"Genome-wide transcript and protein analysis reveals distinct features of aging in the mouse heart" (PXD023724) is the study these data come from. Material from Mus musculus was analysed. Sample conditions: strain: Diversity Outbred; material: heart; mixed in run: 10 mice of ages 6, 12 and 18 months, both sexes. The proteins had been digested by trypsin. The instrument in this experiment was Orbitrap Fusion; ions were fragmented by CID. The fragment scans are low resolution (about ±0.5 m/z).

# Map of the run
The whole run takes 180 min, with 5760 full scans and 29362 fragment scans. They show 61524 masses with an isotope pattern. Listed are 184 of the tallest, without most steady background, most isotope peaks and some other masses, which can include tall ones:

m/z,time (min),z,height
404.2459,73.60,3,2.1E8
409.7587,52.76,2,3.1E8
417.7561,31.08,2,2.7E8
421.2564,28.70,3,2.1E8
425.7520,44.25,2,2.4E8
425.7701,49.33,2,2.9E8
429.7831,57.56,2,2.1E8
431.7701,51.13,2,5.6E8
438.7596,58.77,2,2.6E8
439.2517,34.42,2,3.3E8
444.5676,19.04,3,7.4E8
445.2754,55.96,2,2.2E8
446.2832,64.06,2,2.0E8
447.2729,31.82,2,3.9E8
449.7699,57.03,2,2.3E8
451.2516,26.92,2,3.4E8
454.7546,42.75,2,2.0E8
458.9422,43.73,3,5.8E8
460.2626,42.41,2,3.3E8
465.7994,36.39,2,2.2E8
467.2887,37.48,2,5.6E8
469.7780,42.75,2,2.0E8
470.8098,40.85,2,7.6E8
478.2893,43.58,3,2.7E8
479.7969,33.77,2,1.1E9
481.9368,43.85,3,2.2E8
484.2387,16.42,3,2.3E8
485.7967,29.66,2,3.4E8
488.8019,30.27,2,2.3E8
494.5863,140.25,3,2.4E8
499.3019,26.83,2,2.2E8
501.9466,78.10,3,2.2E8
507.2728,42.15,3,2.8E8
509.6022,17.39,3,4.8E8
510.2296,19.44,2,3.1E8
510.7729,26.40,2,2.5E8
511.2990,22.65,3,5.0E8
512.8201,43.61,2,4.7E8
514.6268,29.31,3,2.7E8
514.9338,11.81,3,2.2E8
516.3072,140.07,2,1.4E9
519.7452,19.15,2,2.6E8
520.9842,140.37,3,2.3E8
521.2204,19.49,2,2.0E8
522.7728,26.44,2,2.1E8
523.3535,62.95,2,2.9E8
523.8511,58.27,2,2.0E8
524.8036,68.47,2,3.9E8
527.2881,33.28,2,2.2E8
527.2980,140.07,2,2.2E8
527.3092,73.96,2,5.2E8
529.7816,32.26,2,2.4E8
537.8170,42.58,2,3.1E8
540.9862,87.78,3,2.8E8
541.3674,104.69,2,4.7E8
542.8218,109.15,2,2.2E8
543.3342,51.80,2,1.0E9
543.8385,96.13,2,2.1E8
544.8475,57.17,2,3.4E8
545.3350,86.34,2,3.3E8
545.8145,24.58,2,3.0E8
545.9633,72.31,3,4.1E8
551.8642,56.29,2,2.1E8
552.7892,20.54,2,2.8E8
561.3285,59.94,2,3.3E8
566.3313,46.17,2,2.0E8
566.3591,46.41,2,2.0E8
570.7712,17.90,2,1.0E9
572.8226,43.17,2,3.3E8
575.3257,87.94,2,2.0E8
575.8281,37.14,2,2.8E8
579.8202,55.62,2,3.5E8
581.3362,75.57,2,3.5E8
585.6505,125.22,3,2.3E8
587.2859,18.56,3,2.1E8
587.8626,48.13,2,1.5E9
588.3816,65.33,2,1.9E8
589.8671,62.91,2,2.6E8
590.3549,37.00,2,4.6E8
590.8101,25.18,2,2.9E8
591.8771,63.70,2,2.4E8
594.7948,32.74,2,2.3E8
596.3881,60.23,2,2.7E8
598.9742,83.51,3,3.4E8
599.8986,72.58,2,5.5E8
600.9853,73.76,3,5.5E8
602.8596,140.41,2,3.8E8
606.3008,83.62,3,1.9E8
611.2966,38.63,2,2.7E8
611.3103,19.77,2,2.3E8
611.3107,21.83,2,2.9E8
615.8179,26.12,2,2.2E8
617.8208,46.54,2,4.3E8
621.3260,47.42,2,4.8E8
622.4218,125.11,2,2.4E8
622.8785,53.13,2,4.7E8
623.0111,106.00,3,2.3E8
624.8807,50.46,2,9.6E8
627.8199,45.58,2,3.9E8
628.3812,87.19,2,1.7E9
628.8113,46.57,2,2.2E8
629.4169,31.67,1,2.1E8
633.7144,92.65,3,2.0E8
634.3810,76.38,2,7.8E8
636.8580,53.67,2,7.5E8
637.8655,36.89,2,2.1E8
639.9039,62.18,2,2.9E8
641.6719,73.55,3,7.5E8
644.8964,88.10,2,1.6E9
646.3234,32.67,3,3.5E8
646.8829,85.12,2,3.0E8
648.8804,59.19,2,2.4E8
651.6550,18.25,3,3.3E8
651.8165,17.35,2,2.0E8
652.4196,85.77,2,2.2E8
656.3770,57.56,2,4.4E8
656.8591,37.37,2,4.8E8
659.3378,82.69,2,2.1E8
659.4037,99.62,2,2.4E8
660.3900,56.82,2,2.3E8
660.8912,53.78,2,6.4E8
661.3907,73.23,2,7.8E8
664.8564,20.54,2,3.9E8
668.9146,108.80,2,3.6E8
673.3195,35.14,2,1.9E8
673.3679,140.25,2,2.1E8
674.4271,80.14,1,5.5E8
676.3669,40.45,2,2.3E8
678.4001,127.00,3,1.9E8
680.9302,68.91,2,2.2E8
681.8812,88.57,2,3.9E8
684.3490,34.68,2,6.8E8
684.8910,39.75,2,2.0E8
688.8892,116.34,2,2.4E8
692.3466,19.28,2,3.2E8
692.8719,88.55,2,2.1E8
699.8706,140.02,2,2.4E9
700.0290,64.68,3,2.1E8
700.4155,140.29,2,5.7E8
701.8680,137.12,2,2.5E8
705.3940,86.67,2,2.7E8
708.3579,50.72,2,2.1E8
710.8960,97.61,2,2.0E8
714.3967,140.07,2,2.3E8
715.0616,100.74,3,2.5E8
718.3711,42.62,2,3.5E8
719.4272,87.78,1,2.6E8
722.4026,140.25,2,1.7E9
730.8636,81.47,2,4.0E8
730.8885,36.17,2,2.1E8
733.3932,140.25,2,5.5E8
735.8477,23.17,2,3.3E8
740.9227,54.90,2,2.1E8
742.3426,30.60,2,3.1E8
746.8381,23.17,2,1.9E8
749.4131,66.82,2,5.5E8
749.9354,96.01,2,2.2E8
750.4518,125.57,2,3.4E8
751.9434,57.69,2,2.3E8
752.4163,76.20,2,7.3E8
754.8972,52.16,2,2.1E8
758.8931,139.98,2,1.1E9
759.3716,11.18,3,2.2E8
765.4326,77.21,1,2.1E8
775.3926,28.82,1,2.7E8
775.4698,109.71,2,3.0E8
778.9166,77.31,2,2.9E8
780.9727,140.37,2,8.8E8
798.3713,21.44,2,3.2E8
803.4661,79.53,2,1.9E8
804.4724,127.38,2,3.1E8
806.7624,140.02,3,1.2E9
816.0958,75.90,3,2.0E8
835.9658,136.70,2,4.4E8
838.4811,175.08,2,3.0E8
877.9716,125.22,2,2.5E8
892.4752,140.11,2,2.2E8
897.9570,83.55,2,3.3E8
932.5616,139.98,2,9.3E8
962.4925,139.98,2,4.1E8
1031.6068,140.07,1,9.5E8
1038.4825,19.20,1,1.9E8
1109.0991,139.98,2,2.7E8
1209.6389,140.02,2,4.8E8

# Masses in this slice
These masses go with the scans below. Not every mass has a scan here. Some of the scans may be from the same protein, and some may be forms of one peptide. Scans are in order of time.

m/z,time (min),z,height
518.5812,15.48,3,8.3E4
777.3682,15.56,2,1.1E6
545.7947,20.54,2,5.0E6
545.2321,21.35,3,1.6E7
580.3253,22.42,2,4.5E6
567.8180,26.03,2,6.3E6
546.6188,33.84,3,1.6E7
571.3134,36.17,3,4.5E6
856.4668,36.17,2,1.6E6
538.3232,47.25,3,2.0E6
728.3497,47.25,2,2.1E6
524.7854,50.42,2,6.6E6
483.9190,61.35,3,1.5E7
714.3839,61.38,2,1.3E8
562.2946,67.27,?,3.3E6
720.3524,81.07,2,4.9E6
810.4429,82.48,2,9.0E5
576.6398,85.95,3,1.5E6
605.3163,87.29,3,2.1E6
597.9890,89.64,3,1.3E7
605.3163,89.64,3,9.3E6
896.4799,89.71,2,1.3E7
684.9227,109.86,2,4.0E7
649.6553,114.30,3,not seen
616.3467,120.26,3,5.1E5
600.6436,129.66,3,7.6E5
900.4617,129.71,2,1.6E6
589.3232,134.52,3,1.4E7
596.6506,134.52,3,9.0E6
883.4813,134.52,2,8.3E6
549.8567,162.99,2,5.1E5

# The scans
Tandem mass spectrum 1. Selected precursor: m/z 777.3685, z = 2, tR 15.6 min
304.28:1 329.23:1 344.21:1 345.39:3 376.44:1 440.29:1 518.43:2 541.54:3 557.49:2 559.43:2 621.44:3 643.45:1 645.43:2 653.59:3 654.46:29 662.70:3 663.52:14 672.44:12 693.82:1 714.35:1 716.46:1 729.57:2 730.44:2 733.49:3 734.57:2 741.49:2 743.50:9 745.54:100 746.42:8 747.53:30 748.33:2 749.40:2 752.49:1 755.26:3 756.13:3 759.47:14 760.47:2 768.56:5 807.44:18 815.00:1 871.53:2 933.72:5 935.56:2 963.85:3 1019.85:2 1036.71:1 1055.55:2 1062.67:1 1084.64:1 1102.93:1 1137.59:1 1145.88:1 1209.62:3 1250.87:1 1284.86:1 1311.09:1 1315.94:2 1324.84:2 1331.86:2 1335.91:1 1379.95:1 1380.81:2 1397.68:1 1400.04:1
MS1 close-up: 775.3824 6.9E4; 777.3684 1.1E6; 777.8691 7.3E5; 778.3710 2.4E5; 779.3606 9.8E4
Match: [TMT6plex]-DM[Oxidation]EADQTTLER, probability 99%
Protein: ATP-binding cassette sub-family C member 9 (Abcc9, P70170)
Fragment matches: 518.43: y4; 747.53: y6; 933.72: y8; 1209.62: y10; 345.39: b1; 621.44: b3; 807.44: b5; 935.56: b6; 768.56: precursor-H2O++

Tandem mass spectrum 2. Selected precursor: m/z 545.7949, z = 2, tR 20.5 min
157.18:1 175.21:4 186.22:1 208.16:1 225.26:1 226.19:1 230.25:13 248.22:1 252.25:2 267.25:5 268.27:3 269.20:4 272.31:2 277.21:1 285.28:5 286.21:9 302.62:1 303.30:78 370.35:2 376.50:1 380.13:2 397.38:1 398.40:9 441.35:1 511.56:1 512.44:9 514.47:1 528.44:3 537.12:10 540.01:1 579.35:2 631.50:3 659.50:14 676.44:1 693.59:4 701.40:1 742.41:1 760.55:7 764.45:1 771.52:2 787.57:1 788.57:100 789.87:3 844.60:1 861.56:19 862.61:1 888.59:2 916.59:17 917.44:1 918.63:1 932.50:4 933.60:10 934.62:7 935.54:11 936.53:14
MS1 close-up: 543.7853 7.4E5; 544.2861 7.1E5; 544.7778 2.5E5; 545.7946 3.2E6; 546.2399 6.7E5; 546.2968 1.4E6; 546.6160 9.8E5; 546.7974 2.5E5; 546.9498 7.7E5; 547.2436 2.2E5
Match: [TMT6plex]-PANFEQR, probability 99%
Protein: Dystrophin (Dmd, P11531)
Fragment matches: 175.21: y1; 303.30: y2; 693.59: y5; 398.40: b2; 512.44: b3; 659.50: b4; 788.57: b5; 916.59: b6; 285.28: y2-H2O; 286.21: y2-NH3; 771.52: b5-NH3; 370.35: a2; 631.50: a4; 760.55: a5; 537.12: precursor-H2O++; 917.44: b6 M+1

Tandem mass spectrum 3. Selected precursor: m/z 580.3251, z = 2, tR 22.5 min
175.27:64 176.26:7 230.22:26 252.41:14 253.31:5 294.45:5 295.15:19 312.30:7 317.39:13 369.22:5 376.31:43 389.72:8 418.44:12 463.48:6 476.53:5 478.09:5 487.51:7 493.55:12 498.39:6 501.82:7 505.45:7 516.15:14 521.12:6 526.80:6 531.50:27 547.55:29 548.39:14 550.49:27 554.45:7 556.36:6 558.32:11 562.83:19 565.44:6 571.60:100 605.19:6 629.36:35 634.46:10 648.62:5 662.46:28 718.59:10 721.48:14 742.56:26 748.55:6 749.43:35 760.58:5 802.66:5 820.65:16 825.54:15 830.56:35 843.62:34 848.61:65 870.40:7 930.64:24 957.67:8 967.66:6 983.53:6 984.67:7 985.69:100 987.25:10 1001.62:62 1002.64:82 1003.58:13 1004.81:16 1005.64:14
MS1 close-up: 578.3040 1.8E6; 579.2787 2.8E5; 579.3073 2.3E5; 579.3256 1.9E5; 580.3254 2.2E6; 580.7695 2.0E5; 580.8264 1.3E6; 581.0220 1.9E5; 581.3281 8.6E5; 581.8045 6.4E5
Match: [TMT6plex]-STIMSVHR, probability 99%
Protein: ATP synthase peripheral stalk subunit OSCP, mitochondrial (Atp5po, Q9DB20)
Fragment matches: 175.27: y1; 312.30: y2; 498.39: y4; 629.36: y5; 742.56: y6; 843.62: y7; 317.39: b1; 418.44: b2; 531.50: b3; 662.46: b4; 749.43: b5; 848.61: b6; 985.69: b7; 493.55: b7++; 825.54: y7-H2O; 830.56: b6-H2O; 967.66: b7-H2O; 820.65: a6; 957.67: a7; 571.60: precursor-H2O++

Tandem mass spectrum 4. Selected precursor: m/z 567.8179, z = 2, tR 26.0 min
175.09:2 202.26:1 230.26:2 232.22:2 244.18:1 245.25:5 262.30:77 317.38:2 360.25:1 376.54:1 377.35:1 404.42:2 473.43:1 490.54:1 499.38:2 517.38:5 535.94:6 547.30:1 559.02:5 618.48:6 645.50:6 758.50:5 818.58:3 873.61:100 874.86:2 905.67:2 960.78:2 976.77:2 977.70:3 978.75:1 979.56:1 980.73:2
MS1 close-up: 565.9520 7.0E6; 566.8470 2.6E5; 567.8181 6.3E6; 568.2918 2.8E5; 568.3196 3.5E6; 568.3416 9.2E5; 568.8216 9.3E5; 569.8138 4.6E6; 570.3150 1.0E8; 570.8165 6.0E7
Match: [TMT6plex]-SSIGAIDSR, probability 99%
Protein: Citrate synthase, mitochondrial (Cs, Q9CZU6)
Fragment matches: 262.30: y2; 377.35: y3; 618.48: y6; 818.58: y8; 404.42: b2; 517.38: b3; 645.50: b5; 758.50: b6; 873.61: b7; 245.25: y2-NH3; 559.02: precursor-H2O++

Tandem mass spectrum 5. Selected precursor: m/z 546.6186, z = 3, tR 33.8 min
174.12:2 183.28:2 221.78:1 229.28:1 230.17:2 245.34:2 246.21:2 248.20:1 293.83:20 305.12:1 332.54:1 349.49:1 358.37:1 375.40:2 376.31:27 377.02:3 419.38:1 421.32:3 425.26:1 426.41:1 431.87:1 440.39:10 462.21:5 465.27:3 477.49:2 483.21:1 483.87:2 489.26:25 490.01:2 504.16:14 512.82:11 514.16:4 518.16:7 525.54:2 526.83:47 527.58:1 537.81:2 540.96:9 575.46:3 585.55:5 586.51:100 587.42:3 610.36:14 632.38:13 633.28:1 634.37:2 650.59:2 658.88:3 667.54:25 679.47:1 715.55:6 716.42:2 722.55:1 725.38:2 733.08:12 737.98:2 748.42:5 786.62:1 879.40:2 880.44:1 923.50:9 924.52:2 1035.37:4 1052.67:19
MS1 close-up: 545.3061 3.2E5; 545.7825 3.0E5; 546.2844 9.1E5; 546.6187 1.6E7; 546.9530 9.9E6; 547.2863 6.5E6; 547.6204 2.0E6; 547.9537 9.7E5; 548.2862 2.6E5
Match: [Acetyl]-MMNGRPGHEPLK[TMT6plex], probability 99%
Protein: NADH dehydrogenase [ubiquinone] 1 subunit C2 (Ndufc2, Q9CQ54)
Fragment matches: 376.31: y1; 586.51: y3; 293.83: y3++; 715.55: y4; 504.16: y7++; 610.36: y9++; 667.54: y10++; 733.08: y11++; 632.38: b5; 923.50: b8; 462.21: b8++; 1052.67: b9; 526.83: b9++; 575.46: b10++; 489.26: y11+++ or y2; 540.96: precursor-H2O+++; 587.42: y3 M+1; 633.28: b5 M+1; 716.42: y4 M+1; 924.52: b8 M+1

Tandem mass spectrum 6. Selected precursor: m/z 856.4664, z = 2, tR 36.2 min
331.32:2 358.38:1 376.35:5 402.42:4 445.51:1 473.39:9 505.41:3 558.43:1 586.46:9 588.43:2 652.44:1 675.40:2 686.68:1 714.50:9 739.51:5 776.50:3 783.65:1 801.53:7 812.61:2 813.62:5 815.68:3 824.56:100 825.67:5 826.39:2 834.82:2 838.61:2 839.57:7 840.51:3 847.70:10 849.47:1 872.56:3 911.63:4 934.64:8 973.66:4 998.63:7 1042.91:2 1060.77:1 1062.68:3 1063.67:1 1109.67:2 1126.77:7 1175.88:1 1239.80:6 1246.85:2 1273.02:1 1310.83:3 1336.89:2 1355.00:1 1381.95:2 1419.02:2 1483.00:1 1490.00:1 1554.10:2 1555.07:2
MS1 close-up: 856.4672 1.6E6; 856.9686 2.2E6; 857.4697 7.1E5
Match: [TMT6plex]-TAALQSATSM[Oxidation]EK[TMT6plex], probability 99%
Protein: Dystrophin (Dmd, P11531)
Fragment matches: 376.35: y1; 505.41: y2; 652.44: y3; 739.51: y4; 840.51: y5; 911.63: y6; 998.63: y7; 1126.77: y8; 1239.80: y9; 1310.83: y10; 331.32: b1; 402.42: b2; 473.39: b3; 586.46: b4; 714.50: b5; 801.53: b6; 872.56: b7; 973.66: b8; 1336.89: b11; 847.70: precursor-H2O++

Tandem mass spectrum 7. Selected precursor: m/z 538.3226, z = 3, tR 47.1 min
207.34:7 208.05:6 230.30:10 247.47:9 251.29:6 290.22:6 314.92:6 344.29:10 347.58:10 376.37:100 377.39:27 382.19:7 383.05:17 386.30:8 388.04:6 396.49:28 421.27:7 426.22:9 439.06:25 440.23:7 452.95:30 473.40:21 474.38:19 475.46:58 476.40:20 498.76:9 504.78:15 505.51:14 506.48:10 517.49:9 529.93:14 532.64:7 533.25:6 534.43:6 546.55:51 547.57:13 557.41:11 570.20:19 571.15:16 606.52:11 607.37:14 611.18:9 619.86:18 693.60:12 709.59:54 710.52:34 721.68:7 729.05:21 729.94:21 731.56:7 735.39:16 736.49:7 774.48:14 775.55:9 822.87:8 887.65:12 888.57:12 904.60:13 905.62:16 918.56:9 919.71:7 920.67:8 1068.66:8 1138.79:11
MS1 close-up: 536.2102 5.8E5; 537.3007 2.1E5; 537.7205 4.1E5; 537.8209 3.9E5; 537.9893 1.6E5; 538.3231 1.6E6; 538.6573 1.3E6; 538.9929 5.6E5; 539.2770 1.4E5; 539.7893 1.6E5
Match: [TMT6plex]-RQNYLYAVK[TMT6plex], probability 99%
Protein: NADH dehydrogenase [ubiquinone] 1 subunit C2 (Ndufc2, Q9CQ54)
Fragment matches: 376.37: y1; 475.46: y2; 546.55: y3; 709.59: y4; 386.30: b1; 314.92: b3++; 396.49: b4++; 904.60: b5; 452.95: b5++; 1138.79: b7; 570.20: b7++; 532.64: precursor-H2O+++; 377.39: y1 M+1; 476.40: y2 M+1; 547.57: y3 M+1

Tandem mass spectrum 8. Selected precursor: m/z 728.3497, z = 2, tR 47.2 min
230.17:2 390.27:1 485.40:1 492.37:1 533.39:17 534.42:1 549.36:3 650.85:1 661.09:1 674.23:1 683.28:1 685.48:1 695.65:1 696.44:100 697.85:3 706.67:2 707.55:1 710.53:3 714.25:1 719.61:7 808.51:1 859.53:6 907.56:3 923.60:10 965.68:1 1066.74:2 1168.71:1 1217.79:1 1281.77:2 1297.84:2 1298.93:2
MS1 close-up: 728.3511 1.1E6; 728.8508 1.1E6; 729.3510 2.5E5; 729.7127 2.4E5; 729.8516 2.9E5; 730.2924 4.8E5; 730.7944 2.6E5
Match: [TMT6plex]-C[Carbamidomethyl]TGLM[Oxidation]DNMLR, probability 95%
Protein: NADH dehydrogenase [ubiquinone] 1 subunit C2 (Ndufc2, Q9CQ54)
Fragment matches: 533.39: y4; 808.51: b5; 923.60: b6; 1168.71: b8; 1281.77: b9; 719.61: precursor-H2O++; 534.42: y4 M+1

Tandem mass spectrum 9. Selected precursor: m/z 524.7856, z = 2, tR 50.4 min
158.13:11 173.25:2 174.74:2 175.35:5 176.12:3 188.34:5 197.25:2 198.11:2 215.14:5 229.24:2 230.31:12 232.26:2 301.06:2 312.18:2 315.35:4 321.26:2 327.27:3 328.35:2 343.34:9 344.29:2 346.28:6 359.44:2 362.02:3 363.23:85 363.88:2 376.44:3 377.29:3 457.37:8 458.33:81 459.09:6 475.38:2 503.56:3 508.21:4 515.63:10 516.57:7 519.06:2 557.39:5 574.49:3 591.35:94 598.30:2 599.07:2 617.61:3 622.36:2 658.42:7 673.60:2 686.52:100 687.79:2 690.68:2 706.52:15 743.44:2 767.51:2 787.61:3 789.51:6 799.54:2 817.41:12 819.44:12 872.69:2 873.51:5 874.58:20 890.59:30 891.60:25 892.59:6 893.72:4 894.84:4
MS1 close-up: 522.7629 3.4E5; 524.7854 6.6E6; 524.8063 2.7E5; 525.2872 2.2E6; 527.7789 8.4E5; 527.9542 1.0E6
Match: [TMT6plex]-LDVEMGR, probability 99%
Protein: Cystatin-C (Cst3, P21460)
Fragment matches: 232.26: y2; 363.23: y3; 591.35: y5; 706.52: y6; 343.34: b1; 458.33: b2; 557.39: b3; 686.52: b4; 817.41: b5; 874.58: b6; 158.13: y1-NH3; 215.14: y2-NH3; 346.28: y3-NH3; 799.54: b5-H2O; 315.35: a1; 658.42: a4; 789.51: a5; 515.63: precursor-H2O++

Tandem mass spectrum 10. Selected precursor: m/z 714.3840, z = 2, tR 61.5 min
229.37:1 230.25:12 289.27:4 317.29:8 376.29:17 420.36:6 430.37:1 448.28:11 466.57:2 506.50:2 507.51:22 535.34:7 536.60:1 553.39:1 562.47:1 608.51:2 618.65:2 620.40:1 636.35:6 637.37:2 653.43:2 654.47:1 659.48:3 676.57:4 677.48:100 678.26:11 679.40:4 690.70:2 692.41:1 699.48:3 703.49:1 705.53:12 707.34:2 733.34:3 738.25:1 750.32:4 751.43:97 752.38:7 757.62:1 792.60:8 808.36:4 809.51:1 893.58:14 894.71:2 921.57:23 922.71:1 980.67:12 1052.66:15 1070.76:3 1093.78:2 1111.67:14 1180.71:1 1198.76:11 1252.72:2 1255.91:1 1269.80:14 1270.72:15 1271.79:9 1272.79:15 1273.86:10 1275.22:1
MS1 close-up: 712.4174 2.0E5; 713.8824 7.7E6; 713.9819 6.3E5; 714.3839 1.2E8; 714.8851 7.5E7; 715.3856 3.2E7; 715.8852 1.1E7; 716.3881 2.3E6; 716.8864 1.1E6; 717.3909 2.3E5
Match: [TMT6plex]-SMSTDGLMK[TMT6plex], probability 99%
Protein: Citrate synthase, mitochondrial (Cs, Q9CZU6)
Fragment matches: 376.29: y1; 507.51: y2; 677.48: y4; 792.60: y5; 893.58: y6; 980.67: y7; 1111.67: y8; 317.29: b1; 448.28: b2; 535.34: b3; 636.35: b4; 751.43: b5; 808.36: b6; 921.57: b7; 1052.66: b8; 659.48: y4-H2O; 733.34: b5-H2O; 289.27: a1; 420.36: a2; 705.53: precursor-H2O++; 637.37: b4 M+1; 752.38: b5 M+1; 809.51: b6 M+1; 894.71: y6 M+1; 922.71: b7 M+1

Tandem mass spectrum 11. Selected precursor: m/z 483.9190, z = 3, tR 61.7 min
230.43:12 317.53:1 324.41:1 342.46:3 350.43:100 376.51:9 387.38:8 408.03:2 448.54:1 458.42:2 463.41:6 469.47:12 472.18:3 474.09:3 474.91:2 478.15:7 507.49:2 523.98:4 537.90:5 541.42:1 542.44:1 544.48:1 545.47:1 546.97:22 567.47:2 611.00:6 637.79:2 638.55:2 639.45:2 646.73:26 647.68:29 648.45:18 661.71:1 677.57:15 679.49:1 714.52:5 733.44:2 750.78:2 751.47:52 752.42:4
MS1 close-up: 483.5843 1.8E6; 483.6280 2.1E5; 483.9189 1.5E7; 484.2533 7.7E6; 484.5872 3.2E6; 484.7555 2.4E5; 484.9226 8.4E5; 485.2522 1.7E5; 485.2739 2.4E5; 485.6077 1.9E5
Match: [TMT6plex]-SMSTDGLMK[TMT6plex] + a sodium ion in place of a proton (+21.982 Da) (site open), probability 40%
Protein: Citrate synthase, mitochondrial (Cs, Q9CZU6), if the peptide is right
Fragment matches: 376.51: y1; 677.57: y4; 408.03: y5++; 458.42: y6++; 387.38: b5++; 472.18: b7++; 537.90: b8++; 463.41: b7-H2O++; 478.15: precursor-H2O+++

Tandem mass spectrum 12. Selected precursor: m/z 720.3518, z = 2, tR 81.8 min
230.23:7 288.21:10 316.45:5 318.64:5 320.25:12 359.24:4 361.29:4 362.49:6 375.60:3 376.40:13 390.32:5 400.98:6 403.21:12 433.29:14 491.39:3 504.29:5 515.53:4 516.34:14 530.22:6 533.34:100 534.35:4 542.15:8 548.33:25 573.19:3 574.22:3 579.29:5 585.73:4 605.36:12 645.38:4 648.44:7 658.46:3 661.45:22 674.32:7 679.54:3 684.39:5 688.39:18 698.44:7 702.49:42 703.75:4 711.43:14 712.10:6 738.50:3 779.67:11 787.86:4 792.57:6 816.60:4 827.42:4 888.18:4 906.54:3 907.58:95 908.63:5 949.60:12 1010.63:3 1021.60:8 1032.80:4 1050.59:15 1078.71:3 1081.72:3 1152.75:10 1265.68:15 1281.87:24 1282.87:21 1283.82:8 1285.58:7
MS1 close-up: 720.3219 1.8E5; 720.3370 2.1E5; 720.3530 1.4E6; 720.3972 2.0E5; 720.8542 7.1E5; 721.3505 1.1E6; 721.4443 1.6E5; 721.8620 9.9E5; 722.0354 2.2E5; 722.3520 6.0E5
Against scan 8, the neutral mass is about 16.00 Da lighter. Recurring here: that scan's y4. Moved by the same mass: that scan's b5 to 792.57, b6 to 907.58, b8 to 1152.75, b9 to 1265.68.
Match: [TMT6plex]-C[Carbamidomethyl]TGLMDNMLR, probability 99%
Protein: NADH dehydrogenase [ubiquinone] 1 subunit C2 (Ndufc2, Q9CQ54)
Fragment matches: 288.21: y2; 533.34: y4; 648.44: y5; 949.60: y8; 1050.59: y9; 390.32: b1; 491.39: b2; 548.33: b3; 661.45: b4; 792.57: b5; 907.58: b6; 1021.60: b7; 1152.75: b8; 1265.68: b9; 516.34: y4-NH3; 711.43: precursor-H2O++; 534.35: y4 M+1; 908.63: b6 M+1

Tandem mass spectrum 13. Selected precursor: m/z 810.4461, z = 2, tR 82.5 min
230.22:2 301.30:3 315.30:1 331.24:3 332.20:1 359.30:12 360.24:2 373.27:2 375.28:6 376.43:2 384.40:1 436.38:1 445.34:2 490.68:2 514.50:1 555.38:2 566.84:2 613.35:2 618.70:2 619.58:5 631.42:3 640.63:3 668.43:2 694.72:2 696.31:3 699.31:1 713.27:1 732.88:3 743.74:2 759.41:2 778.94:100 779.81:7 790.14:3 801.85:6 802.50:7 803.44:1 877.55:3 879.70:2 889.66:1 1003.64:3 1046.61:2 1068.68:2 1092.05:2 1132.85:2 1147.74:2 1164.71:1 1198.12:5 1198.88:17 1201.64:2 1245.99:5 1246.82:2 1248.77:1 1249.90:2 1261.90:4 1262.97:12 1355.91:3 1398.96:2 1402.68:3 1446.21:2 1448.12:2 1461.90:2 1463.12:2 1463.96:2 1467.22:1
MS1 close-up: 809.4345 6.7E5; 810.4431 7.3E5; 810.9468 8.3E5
Match: [TMT6plex]-EPVIM[Oxidation]STLETVR, probability 90%
Protein: Dystrophin (Dmd, P11531)
Fragment matches: 375.28: y3; 1261.90: y11; 631.42: y11++; 359.30: b1; 1003.64: b7; 331.24: a1; 640.63: a4; 360.24: b1 M+1; 376.43: y3 M+1

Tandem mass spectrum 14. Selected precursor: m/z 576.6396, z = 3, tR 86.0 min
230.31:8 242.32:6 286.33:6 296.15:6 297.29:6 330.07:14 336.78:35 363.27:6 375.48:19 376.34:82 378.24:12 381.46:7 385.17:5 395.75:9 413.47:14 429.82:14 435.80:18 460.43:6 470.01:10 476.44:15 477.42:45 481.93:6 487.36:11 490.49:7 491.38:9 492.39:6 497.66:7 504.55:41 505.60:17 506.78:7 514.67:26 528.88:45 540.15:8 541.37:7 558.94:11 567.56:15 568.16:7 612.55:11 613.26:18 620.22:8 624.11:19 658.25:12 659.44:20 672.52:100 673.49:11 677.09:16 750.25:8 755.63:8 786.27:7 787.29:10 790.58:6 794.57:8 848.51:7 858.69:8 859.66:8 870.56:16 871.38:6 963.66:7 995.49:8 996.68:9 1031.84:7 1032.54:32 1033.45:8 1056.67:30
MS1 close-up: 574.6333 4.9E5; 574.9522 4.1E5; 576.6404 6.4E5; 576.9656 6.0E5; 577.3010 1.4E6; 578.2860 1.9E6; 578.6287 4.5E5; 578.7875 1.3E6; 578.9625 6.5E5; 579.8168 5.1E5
Match: [TMT6plex]-WAHMDWPAQK[TMT6plex], probability 99%
Protein: Perilipin-5 (Plin5, Q8BVZ1)
Fragment matches: 376.34: y1; 504.55: y2; 672.52: y4; 336.78: y4++; 858.69: y5; 429.82: y5++; 755.63: b4; 378.24: b4++; 870.56: b5; 435.80: b5++; 1056.67: b6; 528.88: b6++; 677.09: b9++; 487.36: b2 or y6++; 612.55: y8-H2O++ or b8++; 505.60: y2 M+1; 673.49: y4 M+1; 871.38: b5 M+1

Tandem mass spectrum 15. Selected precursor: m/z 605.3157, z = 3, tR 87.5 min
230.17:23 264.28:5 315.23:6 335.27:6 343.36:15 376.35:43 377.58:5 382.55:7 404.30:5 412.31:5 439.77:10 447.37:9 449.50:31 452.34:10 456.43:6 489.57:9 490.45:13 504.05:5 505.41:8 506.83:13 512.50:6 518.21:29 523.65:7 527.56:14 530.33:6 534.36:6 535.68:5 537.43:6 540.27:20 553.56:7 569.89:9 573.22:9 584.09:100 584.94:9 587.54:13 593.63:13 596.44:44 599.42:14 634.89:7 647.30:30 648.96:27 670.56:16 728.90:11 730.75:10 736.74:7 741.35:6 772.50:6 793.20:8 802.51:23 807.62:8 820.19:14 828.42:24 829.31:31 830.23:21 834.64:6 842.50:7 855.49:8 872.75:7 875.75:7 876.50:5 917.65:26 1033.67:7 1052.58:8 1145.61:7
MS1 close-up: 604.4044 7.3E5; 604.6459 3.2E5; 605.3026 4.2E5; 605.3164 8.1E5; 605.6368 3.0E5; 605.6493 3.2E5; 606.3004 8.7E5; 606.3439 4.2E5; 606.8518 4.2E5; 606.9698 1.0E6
Match: [TMT6plex]-ILAC[Carbamidomethyl]DDLDEAAK[TMT6plex] + a sodium ion in place of a proton (+21.982 Da) (site open), probability 90%
Protein: Succinate--CoA ligase [ADP-forming] subunit beta, mitochondrial (Sucla2, Q9Z2I9)
Fragment matches: 376.35: y1; 447.37: y2; 518.21: y3; 449.50: y6++; 736.74: y11++; 343.36: b1; 456.43: b2; 527.56: b3; 802.51: b5; 917.65: b6; 1145.61: b8; 573.22: b8++; 648.96: b9++; 315.23: a1; 506.83: y7++ or b7-H2O++; 599.42: precursor-H2O+++

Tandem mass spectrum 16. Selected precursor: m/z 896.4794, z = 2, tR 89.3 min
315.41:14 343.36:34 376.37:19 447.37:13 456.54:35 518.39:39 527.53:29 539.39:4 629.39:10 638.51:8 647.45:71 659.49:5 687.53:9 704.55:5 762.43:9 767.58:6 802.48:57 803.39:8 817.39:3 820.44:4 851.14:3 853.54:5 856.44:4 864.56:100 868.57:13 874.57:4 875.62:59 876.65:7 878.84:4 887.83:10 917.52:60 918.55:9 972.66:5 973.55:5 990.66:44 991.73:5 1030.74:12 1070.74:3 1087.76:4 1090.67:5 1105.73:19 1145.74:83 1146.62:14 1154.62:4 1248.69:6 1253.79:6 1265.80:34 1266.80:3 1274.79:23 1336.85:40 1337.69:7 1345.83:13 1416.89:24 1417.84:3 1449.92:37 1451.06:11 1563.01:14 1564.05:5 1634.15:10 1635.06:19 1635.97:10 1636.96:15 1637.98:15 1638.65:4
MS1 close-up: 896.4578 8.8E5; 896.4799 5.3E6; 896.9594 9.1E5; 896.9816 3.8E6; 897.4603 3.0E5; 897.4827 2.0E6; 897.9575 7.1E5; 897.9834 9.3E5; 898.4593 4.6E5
Against scan 15, this peptide measures about 21.98 Da lighter. Shared peaks include that scan's b2, b3, b5, b6, b8, y1, y2 and y3.
Match: [TMT6plex]-ILAC[Carbamidomethyl]DDLDEAAK[TMT6plex], probability 99%
Protein: Succinate--CoA ligase [ADP-forming] subunit beta, mitochondrial (Sucla2, Q9Z2I9)
Fragment matches: 376.37: y1; 447.37: y2; 518.39: y3; 647.45: y4; 762.43: y5; 875.62: y6; 990.66: y7; 1105.73: y8; 1265.80: y9; 1336.85: y10; 1449.92: y11; 343.36: b1; 456.54: b2; 527.53: b3; 687.53: b4; 802.48: b5; 917.52: b6; 1030.74: b7; 1145.74: b8; 1274.79: b9; 1345.83: b10; 1416.89: b11; 629.39: y4-H2O; 972.66: y7-H2O; 1087.76: y8-H2O; 1248.69: y9-NH3; 315.41: a1; 659.49: a4; 887.83: precursor-H2O++; 803.39: b5 M+1; 876.65: y6 M+1; 918.55: b6 M+1; 991.73: y7 M+1; 1146.62: b8 M+1; 1266.80: y9 M+1; 1337.69: y10 M+1; 1417.84: b11 M+1; 1451.06: y11 M+1

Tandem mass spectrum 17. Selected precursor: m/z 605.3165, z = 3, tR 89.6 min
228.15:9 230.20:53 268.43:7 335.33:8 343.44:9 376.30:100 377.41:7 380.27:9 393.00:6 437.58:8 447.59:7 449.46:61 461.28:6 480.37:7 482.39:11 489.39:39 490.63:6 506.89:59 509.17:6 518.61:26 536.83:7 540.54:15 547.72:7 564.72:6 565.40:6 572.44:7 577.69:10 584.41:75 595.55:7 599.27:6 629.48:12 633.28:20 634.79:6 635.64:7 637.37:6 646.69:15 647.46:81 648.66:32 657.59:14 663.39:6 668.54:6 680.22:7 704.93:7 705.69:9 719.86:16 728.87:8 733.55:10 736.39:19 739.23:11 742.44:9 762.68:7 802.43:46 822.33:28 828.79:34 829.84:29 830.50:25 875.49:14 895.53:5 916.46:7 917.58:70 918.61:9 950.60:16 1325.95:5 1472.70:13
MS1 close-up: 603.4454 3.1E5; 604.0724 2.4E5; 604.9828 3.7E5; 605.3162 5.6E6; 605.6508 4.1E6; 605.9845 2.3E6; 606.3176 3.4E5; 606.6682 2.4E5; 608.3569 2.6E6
Same precursor as scan 15, but 2 min later. A modification may sit on another residue here, which would move the fragments between the two sites. The peaks in common include that scan's b1, b5, b6, y1, y2, y3, y6++ and y11++.
Match: [TMT6plex]-ILAC[Carbamidomethyl]DDLDEAAK[TMT6plex] + a sodium ion in place of a proton (+21.982 Da) (site open), probability 90%
Protein: Succinate--CoA ligase [ADP-forming] subunit beta, mitochondrial (Sucla2, Q9Z2I9)
Fragment matches: 376.30: y1; 447.59: y2; 518.61: y3; 647.46: y4; 393.00: y5++; 449.46: y6++; 506.89: y7++; 564.72: y8++; 680.22: y10++; 736.39: y11++; 343.44: b1; 802.43: b5; 917.58: b6; 584.41: b8++; 719.86: b11++; 629.48: y4-H2O; 377.41: y1 M+1; 648.66: y4 M+1; 918.61: b6 M+1

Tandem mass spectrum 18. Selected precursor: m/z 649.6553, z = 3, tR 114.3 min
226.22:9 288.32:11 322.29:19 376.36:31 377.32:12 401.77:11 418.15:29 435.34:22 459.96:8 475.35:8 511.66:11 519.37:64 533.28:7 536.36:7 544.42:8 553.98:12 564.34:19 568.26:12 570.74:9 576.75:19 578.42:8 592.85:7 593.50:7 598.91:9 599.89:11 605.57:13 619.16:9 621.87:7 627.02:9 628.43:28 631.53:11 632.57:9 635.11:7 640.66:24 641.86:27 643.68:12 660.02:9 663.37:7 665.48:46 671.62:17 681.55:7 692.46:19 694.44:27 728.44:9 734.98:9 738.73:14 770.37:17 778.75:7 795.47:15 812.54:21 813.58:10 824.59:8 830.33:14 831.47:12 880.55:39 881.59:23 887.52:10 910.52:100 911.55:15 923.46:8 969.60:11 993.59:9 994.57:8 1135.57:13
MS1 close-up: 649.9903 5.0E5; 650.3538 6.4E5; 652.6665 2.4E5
Match: [TMT6plex]-MLGYTDPQFTELM[Oxidation]R, probability 99%
Protein: Citrate synthase, mitochondrial (Cs, Q9CZU6)
Fragment matches: 322.29: y2; 435.34: y3; 564.34: y4; 665.48: y5; 812.54: y6; 519.37: y8++; 576.75: y9++; 694.44: b4; 795.47: b5; 910.52: b6; 641.86: b9++; 692.46: b10++; 923.46: y7-NH3; 728.44: y12-H2O++; 1135.57: b8 or y9-NH3; 643.68: precursor-H2O+++; 911.55: b6 M+1

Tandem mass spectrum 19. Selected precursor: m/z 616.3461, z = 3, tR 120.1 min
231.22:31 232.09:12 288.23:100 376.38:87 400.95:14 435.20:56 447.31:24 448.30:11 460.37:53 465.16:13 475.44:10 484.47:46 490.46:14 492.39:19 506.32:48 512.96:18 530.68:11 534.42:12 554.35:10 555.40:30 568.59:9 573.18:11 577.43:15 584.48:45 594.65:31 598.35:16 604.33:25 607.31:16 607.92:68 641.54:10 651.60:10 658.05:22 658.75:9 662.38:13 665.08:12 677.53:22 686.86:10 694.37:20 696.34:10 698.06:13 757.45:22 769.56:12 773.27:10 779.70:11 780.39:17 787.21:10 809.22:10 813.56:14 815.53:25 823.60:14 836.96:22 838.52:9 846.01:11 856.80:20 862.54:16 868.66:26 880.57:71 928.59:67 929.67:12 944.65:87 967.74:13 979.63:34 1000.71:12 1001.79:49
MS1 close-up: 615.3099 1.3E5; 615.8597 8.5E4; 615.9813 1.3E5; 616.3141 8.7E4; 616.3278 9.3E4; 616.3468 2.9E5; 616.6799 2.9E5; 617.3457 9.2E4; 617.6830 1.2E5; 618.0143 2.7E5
Match: [TMT6plex]-VQIAQVVGESTAM[Oxidation]LR, probability 99%
Protein: 7-methylguanosine phosphate-specific 5'-nucleotidase (Nt5c3b, Q3UFY7)
Fragment matches: 288.23: y2; 435.20: y3; 506.32: y4; 607.31: y5; 694.37: y6; 823.60: y7; 880.57: y8; 979.63: y9; 490.46: y9++; 641.54: b4; 769.56: b5; 868.66: b6; 967.74: b7; 484.47: b7++; 512.96: b8++; 577.43: b9++; 780.39: b13++; 836.96: b14++

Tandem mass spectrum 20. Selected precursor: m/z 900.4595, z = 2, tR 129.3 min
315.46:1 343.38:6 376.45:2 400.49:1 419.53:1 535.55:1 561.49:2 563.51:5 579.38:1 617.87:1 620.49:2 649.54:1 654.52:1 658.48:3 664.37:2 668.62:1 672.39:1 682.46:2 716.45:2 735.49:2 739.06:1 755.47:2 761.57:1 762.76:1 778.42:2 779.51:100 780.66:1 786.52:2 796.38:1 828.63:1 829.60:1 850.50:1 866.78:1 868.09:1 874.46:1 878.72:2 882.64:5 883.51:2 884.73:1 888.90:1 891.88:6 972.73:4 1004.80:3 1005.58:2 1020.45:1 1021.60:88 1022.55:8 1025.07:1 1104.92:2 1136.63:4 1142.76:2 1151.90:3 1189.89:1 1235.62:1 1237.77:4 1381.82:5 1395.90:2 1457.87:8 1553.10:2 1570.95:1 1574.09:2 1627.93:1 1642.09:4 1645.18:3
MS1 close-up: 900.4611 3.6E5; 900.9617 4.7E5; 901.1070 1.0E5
Match: [TMT6plex]-LGYTDPQFTELMR, probability 99%
Protein: Citrate synthase, mitochondrial (Cs, Q9CZU6)
Fragment matches: 1021.60: y8; 1136.63: y9; 1237.77: y10; 1457.87: y12; 343.38: b1; 563.51: b3; 664.37: b4; 779.51: b5; 1004.80: b7; 1151.90: b8; 1381.82: b10; 778.42: y6-H2O; 780.66: b5 M+1; 1022.55: y8 M+1

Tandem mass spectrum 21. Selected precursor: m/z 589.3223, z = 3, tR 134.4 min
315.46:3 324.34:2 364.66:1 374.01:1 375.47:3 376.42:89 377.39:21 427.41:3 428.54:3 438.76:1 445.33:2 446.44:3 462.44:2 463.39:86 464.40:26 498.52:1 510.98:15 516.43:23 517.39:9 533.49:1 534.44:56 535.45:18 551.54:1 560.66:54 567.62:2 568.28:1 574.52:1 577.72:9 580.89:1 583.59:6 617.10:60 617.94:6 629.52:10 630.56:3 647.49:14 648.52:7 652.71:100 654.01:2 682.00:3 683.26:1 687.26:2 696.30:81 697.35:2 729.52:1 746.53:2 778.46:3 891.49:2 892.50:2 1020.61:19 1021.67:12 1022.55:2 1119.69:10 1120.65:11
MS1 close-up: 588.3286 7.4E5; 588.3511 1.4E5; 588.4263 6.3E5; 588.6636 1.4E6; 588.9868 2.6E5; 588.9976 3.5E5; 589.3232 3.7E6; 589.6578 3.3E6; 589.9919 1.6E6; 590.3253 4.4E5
Match: [TMT6plex]-IC[Carbamidomethyl]C[Carbamidomethyl]DLEVLASK[TMT6plex], probability 99%
Protein: Propionyl-CoA carboxylase beta chain, mitochondrial (Pccb, Q99MN9)
Fragment matches: 376.42: y1; 463.39: y2; 534.44: y3; 647.49: y4; 324.34: y4++; 778.46: b4; 891.49: b5; 1020.61: b6; 510.98: b6++; 1119.69: b7; 560.66: b7++; 617.10: b8++; 652.71: b9++; 696.30: b10++; 445.33: y2-H2O; 516.43: y3-H2O; 629.52: y4-H2O; 583.59: precursor-H2O+++; 377.39: y1 M+1; 464.40: y2 M+1; 535.45: y3 M+1; 648.52: y4 M+1; 892.50: b5 M+1; 1021.67: b6 M+1

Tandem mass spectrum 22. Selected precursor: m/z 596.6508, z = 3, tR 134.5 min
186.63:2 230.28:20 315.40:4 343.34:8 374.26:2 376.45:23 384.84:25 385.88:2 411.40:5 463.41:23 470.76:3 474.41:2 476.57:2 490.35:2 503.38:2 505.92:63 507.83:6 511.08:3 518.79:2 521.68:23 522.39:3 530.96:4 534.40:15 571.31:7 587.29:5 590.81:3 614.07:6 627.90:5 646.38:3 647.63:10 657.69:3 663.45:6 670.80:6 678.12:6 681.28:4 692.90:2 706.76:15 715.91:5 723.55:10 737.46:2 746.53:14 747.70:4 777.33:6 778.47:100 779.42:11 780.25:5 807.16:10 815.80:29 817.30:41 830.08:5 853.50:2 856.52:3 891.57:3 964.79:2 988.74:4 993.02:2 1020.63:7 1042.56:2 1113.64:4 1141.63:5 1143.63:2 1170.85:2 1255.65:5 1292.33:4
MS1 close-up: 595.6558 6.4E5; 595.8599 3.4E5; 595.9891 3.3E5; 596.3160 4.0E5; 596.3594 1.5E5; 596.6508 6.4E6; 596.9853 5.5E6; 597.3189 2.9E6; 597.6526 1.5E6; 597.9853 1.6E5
Relative to scan 21, this peptide measures about 21.99 Da heavier. Recurring here: that scan's b4, b5, y1, y2, y3 and y4. Moved by the same mass, divided by the ion's charge: that scan's b6 to 1042.56, b6++ to 521.68, b7 to 1141.63, b8++ to 627.90.
Match: [TMT6plex]-IC[Carbamidomethyl]C[Carbamidomethyl]DLEVLASK[TMT6plex] + a sodium ion in place of a proton (+21.982 Da) (site open), probability 90%
Protein: Propionyl-CoA carboxylase beta chain, mitochondrial (Pccb, Q99MN9)
Fragment matches: 376.45: y1; 463.41: y2; 534.40: y3; 647.63: y4; 746.53: y5; 505.92: y7++; 723.55: y10++; 343.34: b1; 503.38: b2; 663.45: b3; 778.47: b4; 891.57: b5; 1042.56: b6; 521.68: b6++; 1141.63: b7; 627.90: b8++; 706.76: b10++; 315.40: a1; 747.70: y5 M+1; 779.42: b4 M+1

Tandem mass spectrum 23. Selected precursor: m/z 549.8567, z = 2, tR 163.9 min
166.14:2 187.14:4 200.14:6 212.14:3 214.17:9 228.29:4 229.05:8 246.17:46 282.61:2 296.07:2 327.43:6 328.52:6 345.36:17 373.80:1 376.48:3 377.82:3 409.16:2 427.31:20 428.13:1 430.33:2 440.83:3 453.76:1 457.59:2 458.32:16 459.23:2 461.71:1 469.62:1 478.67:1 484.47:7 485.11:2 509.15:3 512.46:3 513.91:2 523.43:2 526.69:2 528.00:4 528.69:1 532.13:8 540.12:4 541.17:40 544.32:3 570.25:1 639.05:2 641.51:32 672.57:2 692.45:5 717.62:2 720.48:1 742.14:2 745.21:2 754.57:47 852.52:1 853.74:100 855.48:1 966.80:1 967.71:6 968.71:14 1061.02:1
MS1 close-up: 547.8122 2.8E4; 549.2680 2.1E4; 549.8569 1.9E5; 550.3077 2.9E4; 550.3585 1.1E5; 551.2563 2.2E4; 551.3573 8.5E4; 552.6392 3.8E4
Match: [TMT6plex]-VQAILVNI, probability 99%
Protein: Succinate--CoA ligase [ADP-forming] subunit beta, mitochondrial (Sucla2, Q9Z2I9)
Fragment matches: 246.17: y2; 345.36: y3; 458.32: y4; 641.51: b4; 754.57: b5; 853.74: b6; 967.71: b7; 228.29: y2-H2O; 541.17: precursor-H2O++; 459.23: y4 M+1

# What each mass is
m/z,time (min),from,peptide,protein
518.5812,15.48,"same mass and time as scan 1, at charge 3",[TMT6plex]-DM[Oxidation]EADQTTLER,Abcc9
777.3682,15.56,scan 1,[TMT6plex]-DM[Oxidation]EADQTTLER,Abcc9
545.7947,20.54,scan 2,[TMT6plex]-PANFEQR,Dmd
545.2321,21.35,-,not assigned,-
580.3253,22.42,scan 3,[TMT6plex]-STIMSVHR,Atp5po
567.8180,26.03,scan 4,[TMT6plex]-SSIGAIDSR,Cs
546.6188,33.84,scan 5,[Acetyl]-MMNGRPGHEPLK[TMT6plex],Ndufc2
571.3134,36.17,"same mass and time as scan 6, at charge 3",[TMT6plex]-TAALQSATSM[Oxidation]EK[TMT6plex],Dmd
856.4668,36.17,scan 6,[TMT6plex]-TAALQSATSM[Oxidation]EK[TMT6plex],Dmd
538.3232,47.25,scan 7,[TMT6plex]-RQNYLYAVK[TMT6plex],Ndufc2
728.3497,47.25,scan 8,[TMT6plex]-C[Carbamidomethyl]TGLM[Oxidation]DNMLR,Ndufc2
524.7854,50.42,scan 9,[TMT6plex]-LDVEMGR,Cst3
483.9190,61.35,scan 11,[TMT6plex]-SMSTDGLMK[TMT6plex] with a sodium ion in place of a proton (+21.982 Da) (unlocalised) (only a guess),"Cs, if the peptide is right"
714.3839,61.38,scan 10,[TMT6plex]-SMSTDGLMK[TMT6plex],Cs
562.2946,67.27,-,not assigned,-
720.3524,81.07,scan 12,[TMT6plex]-C[Carbamidomethyl]TGLMDNMLR,Ndufc2
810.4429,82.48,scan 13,[TMT6plex]-EPVIM[Oxidation]STLETVR,Dmd
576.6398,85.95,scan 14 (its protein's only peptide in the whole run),[TMT6plex]-WAHMDWPAQK[TMT6plex],Plin5 (rests on one peptide)
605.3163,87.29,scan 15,[TMT6plex]-ILAC[Carbamidomethyl]DDLDEAAK[TMT6plex] + a sodium ion in place of a proton (+21.982 Da) (site open),Sucla2
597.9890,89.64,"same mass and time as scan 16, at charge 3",[TMT6plex]-ILAC[Carbamidomethyl]DDLDEAAK[TMT6plex],Sucla2
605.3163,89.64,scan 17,[TMT6plex]-ILAC[Carbamidomethyl]DDLDEAAK[TMT6plex] with a sodium ion in place of a proton (+21.982 Da); the site is not settled,Sucla2
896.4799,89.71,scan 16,[TMT6plex]-ILAC[Carbamidomethyl]DDLDEAAK[TMT6plex],Sucla2
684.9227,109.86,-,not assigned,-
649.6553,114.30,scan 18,[TMT6plex]-MLGYTDPQFTELM[Oxidation]R,Cs
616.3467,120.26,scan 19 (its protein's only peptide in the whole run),[TMT6plex]-VQIAQVVGESTAM[Oxidation]LR,Nt5c3b (rests on one peptide)
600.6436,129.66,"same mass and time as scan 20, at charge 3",[TMT6plex]-LGYTDPQFTELMR,Cs
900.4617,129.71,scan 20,[TMT6plex]-LGYTDPQFTELMR,Cs
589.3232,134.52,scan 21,[TMT6plex]-IC[Carbamidomethyl]C[Carbamidomethyl]DLEVLASK[TMT6plex],Pccb
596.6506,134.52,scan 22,[TMT6plex]-IC[Carbamidomethyl]C[Carbamidomethyl]DLEVLASK[TMT6plex] with a sodium ion in place of a proton (+21.982 Da); the site is not settled,Pccb
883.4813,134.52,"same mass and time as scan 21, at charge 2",[TMT6plex]-IC[Carbamidomethyl]C[Carbamidomethyl]DLEVLASK[TMT6plex],Pccb
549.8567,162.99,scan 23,[TMT6plex]-VQAILVNI,Sucla2

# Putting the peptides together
- Scans 2, 6 and 13: 3 peptides of Dystrophin (Dmd, P11531). These scans cover residues 1466-1472, 2062-2073 and 2852-2863 of its 3678 residues.
- Scans 4, 10, 18 and 20: 4 peptides of Citrate synthase, mitochondrial (Cs, Q9CZU6). These scans cover residues 225-233, 243-256 and 451-459 of its 464 residues. Scan 11 may belong here too.
- Scans 5, 7, 8 and 12: 3 peptides of NADH dehydrogenase [ubiquinone] 1 subunit C2 (Ndufc2, Q9CQ54). These scans cover residues 1-12, 40-49 and 78-86 of its 120 residues.
- Scans 15, 16, 17 and 23: 2 peptides of Succinate--CoA ligase [ADP-forming] subunit beta, mitochondrial (Sucla2, Q9Z2I9). These scans cover residues 370-377 and 427-438 of its 463 residues.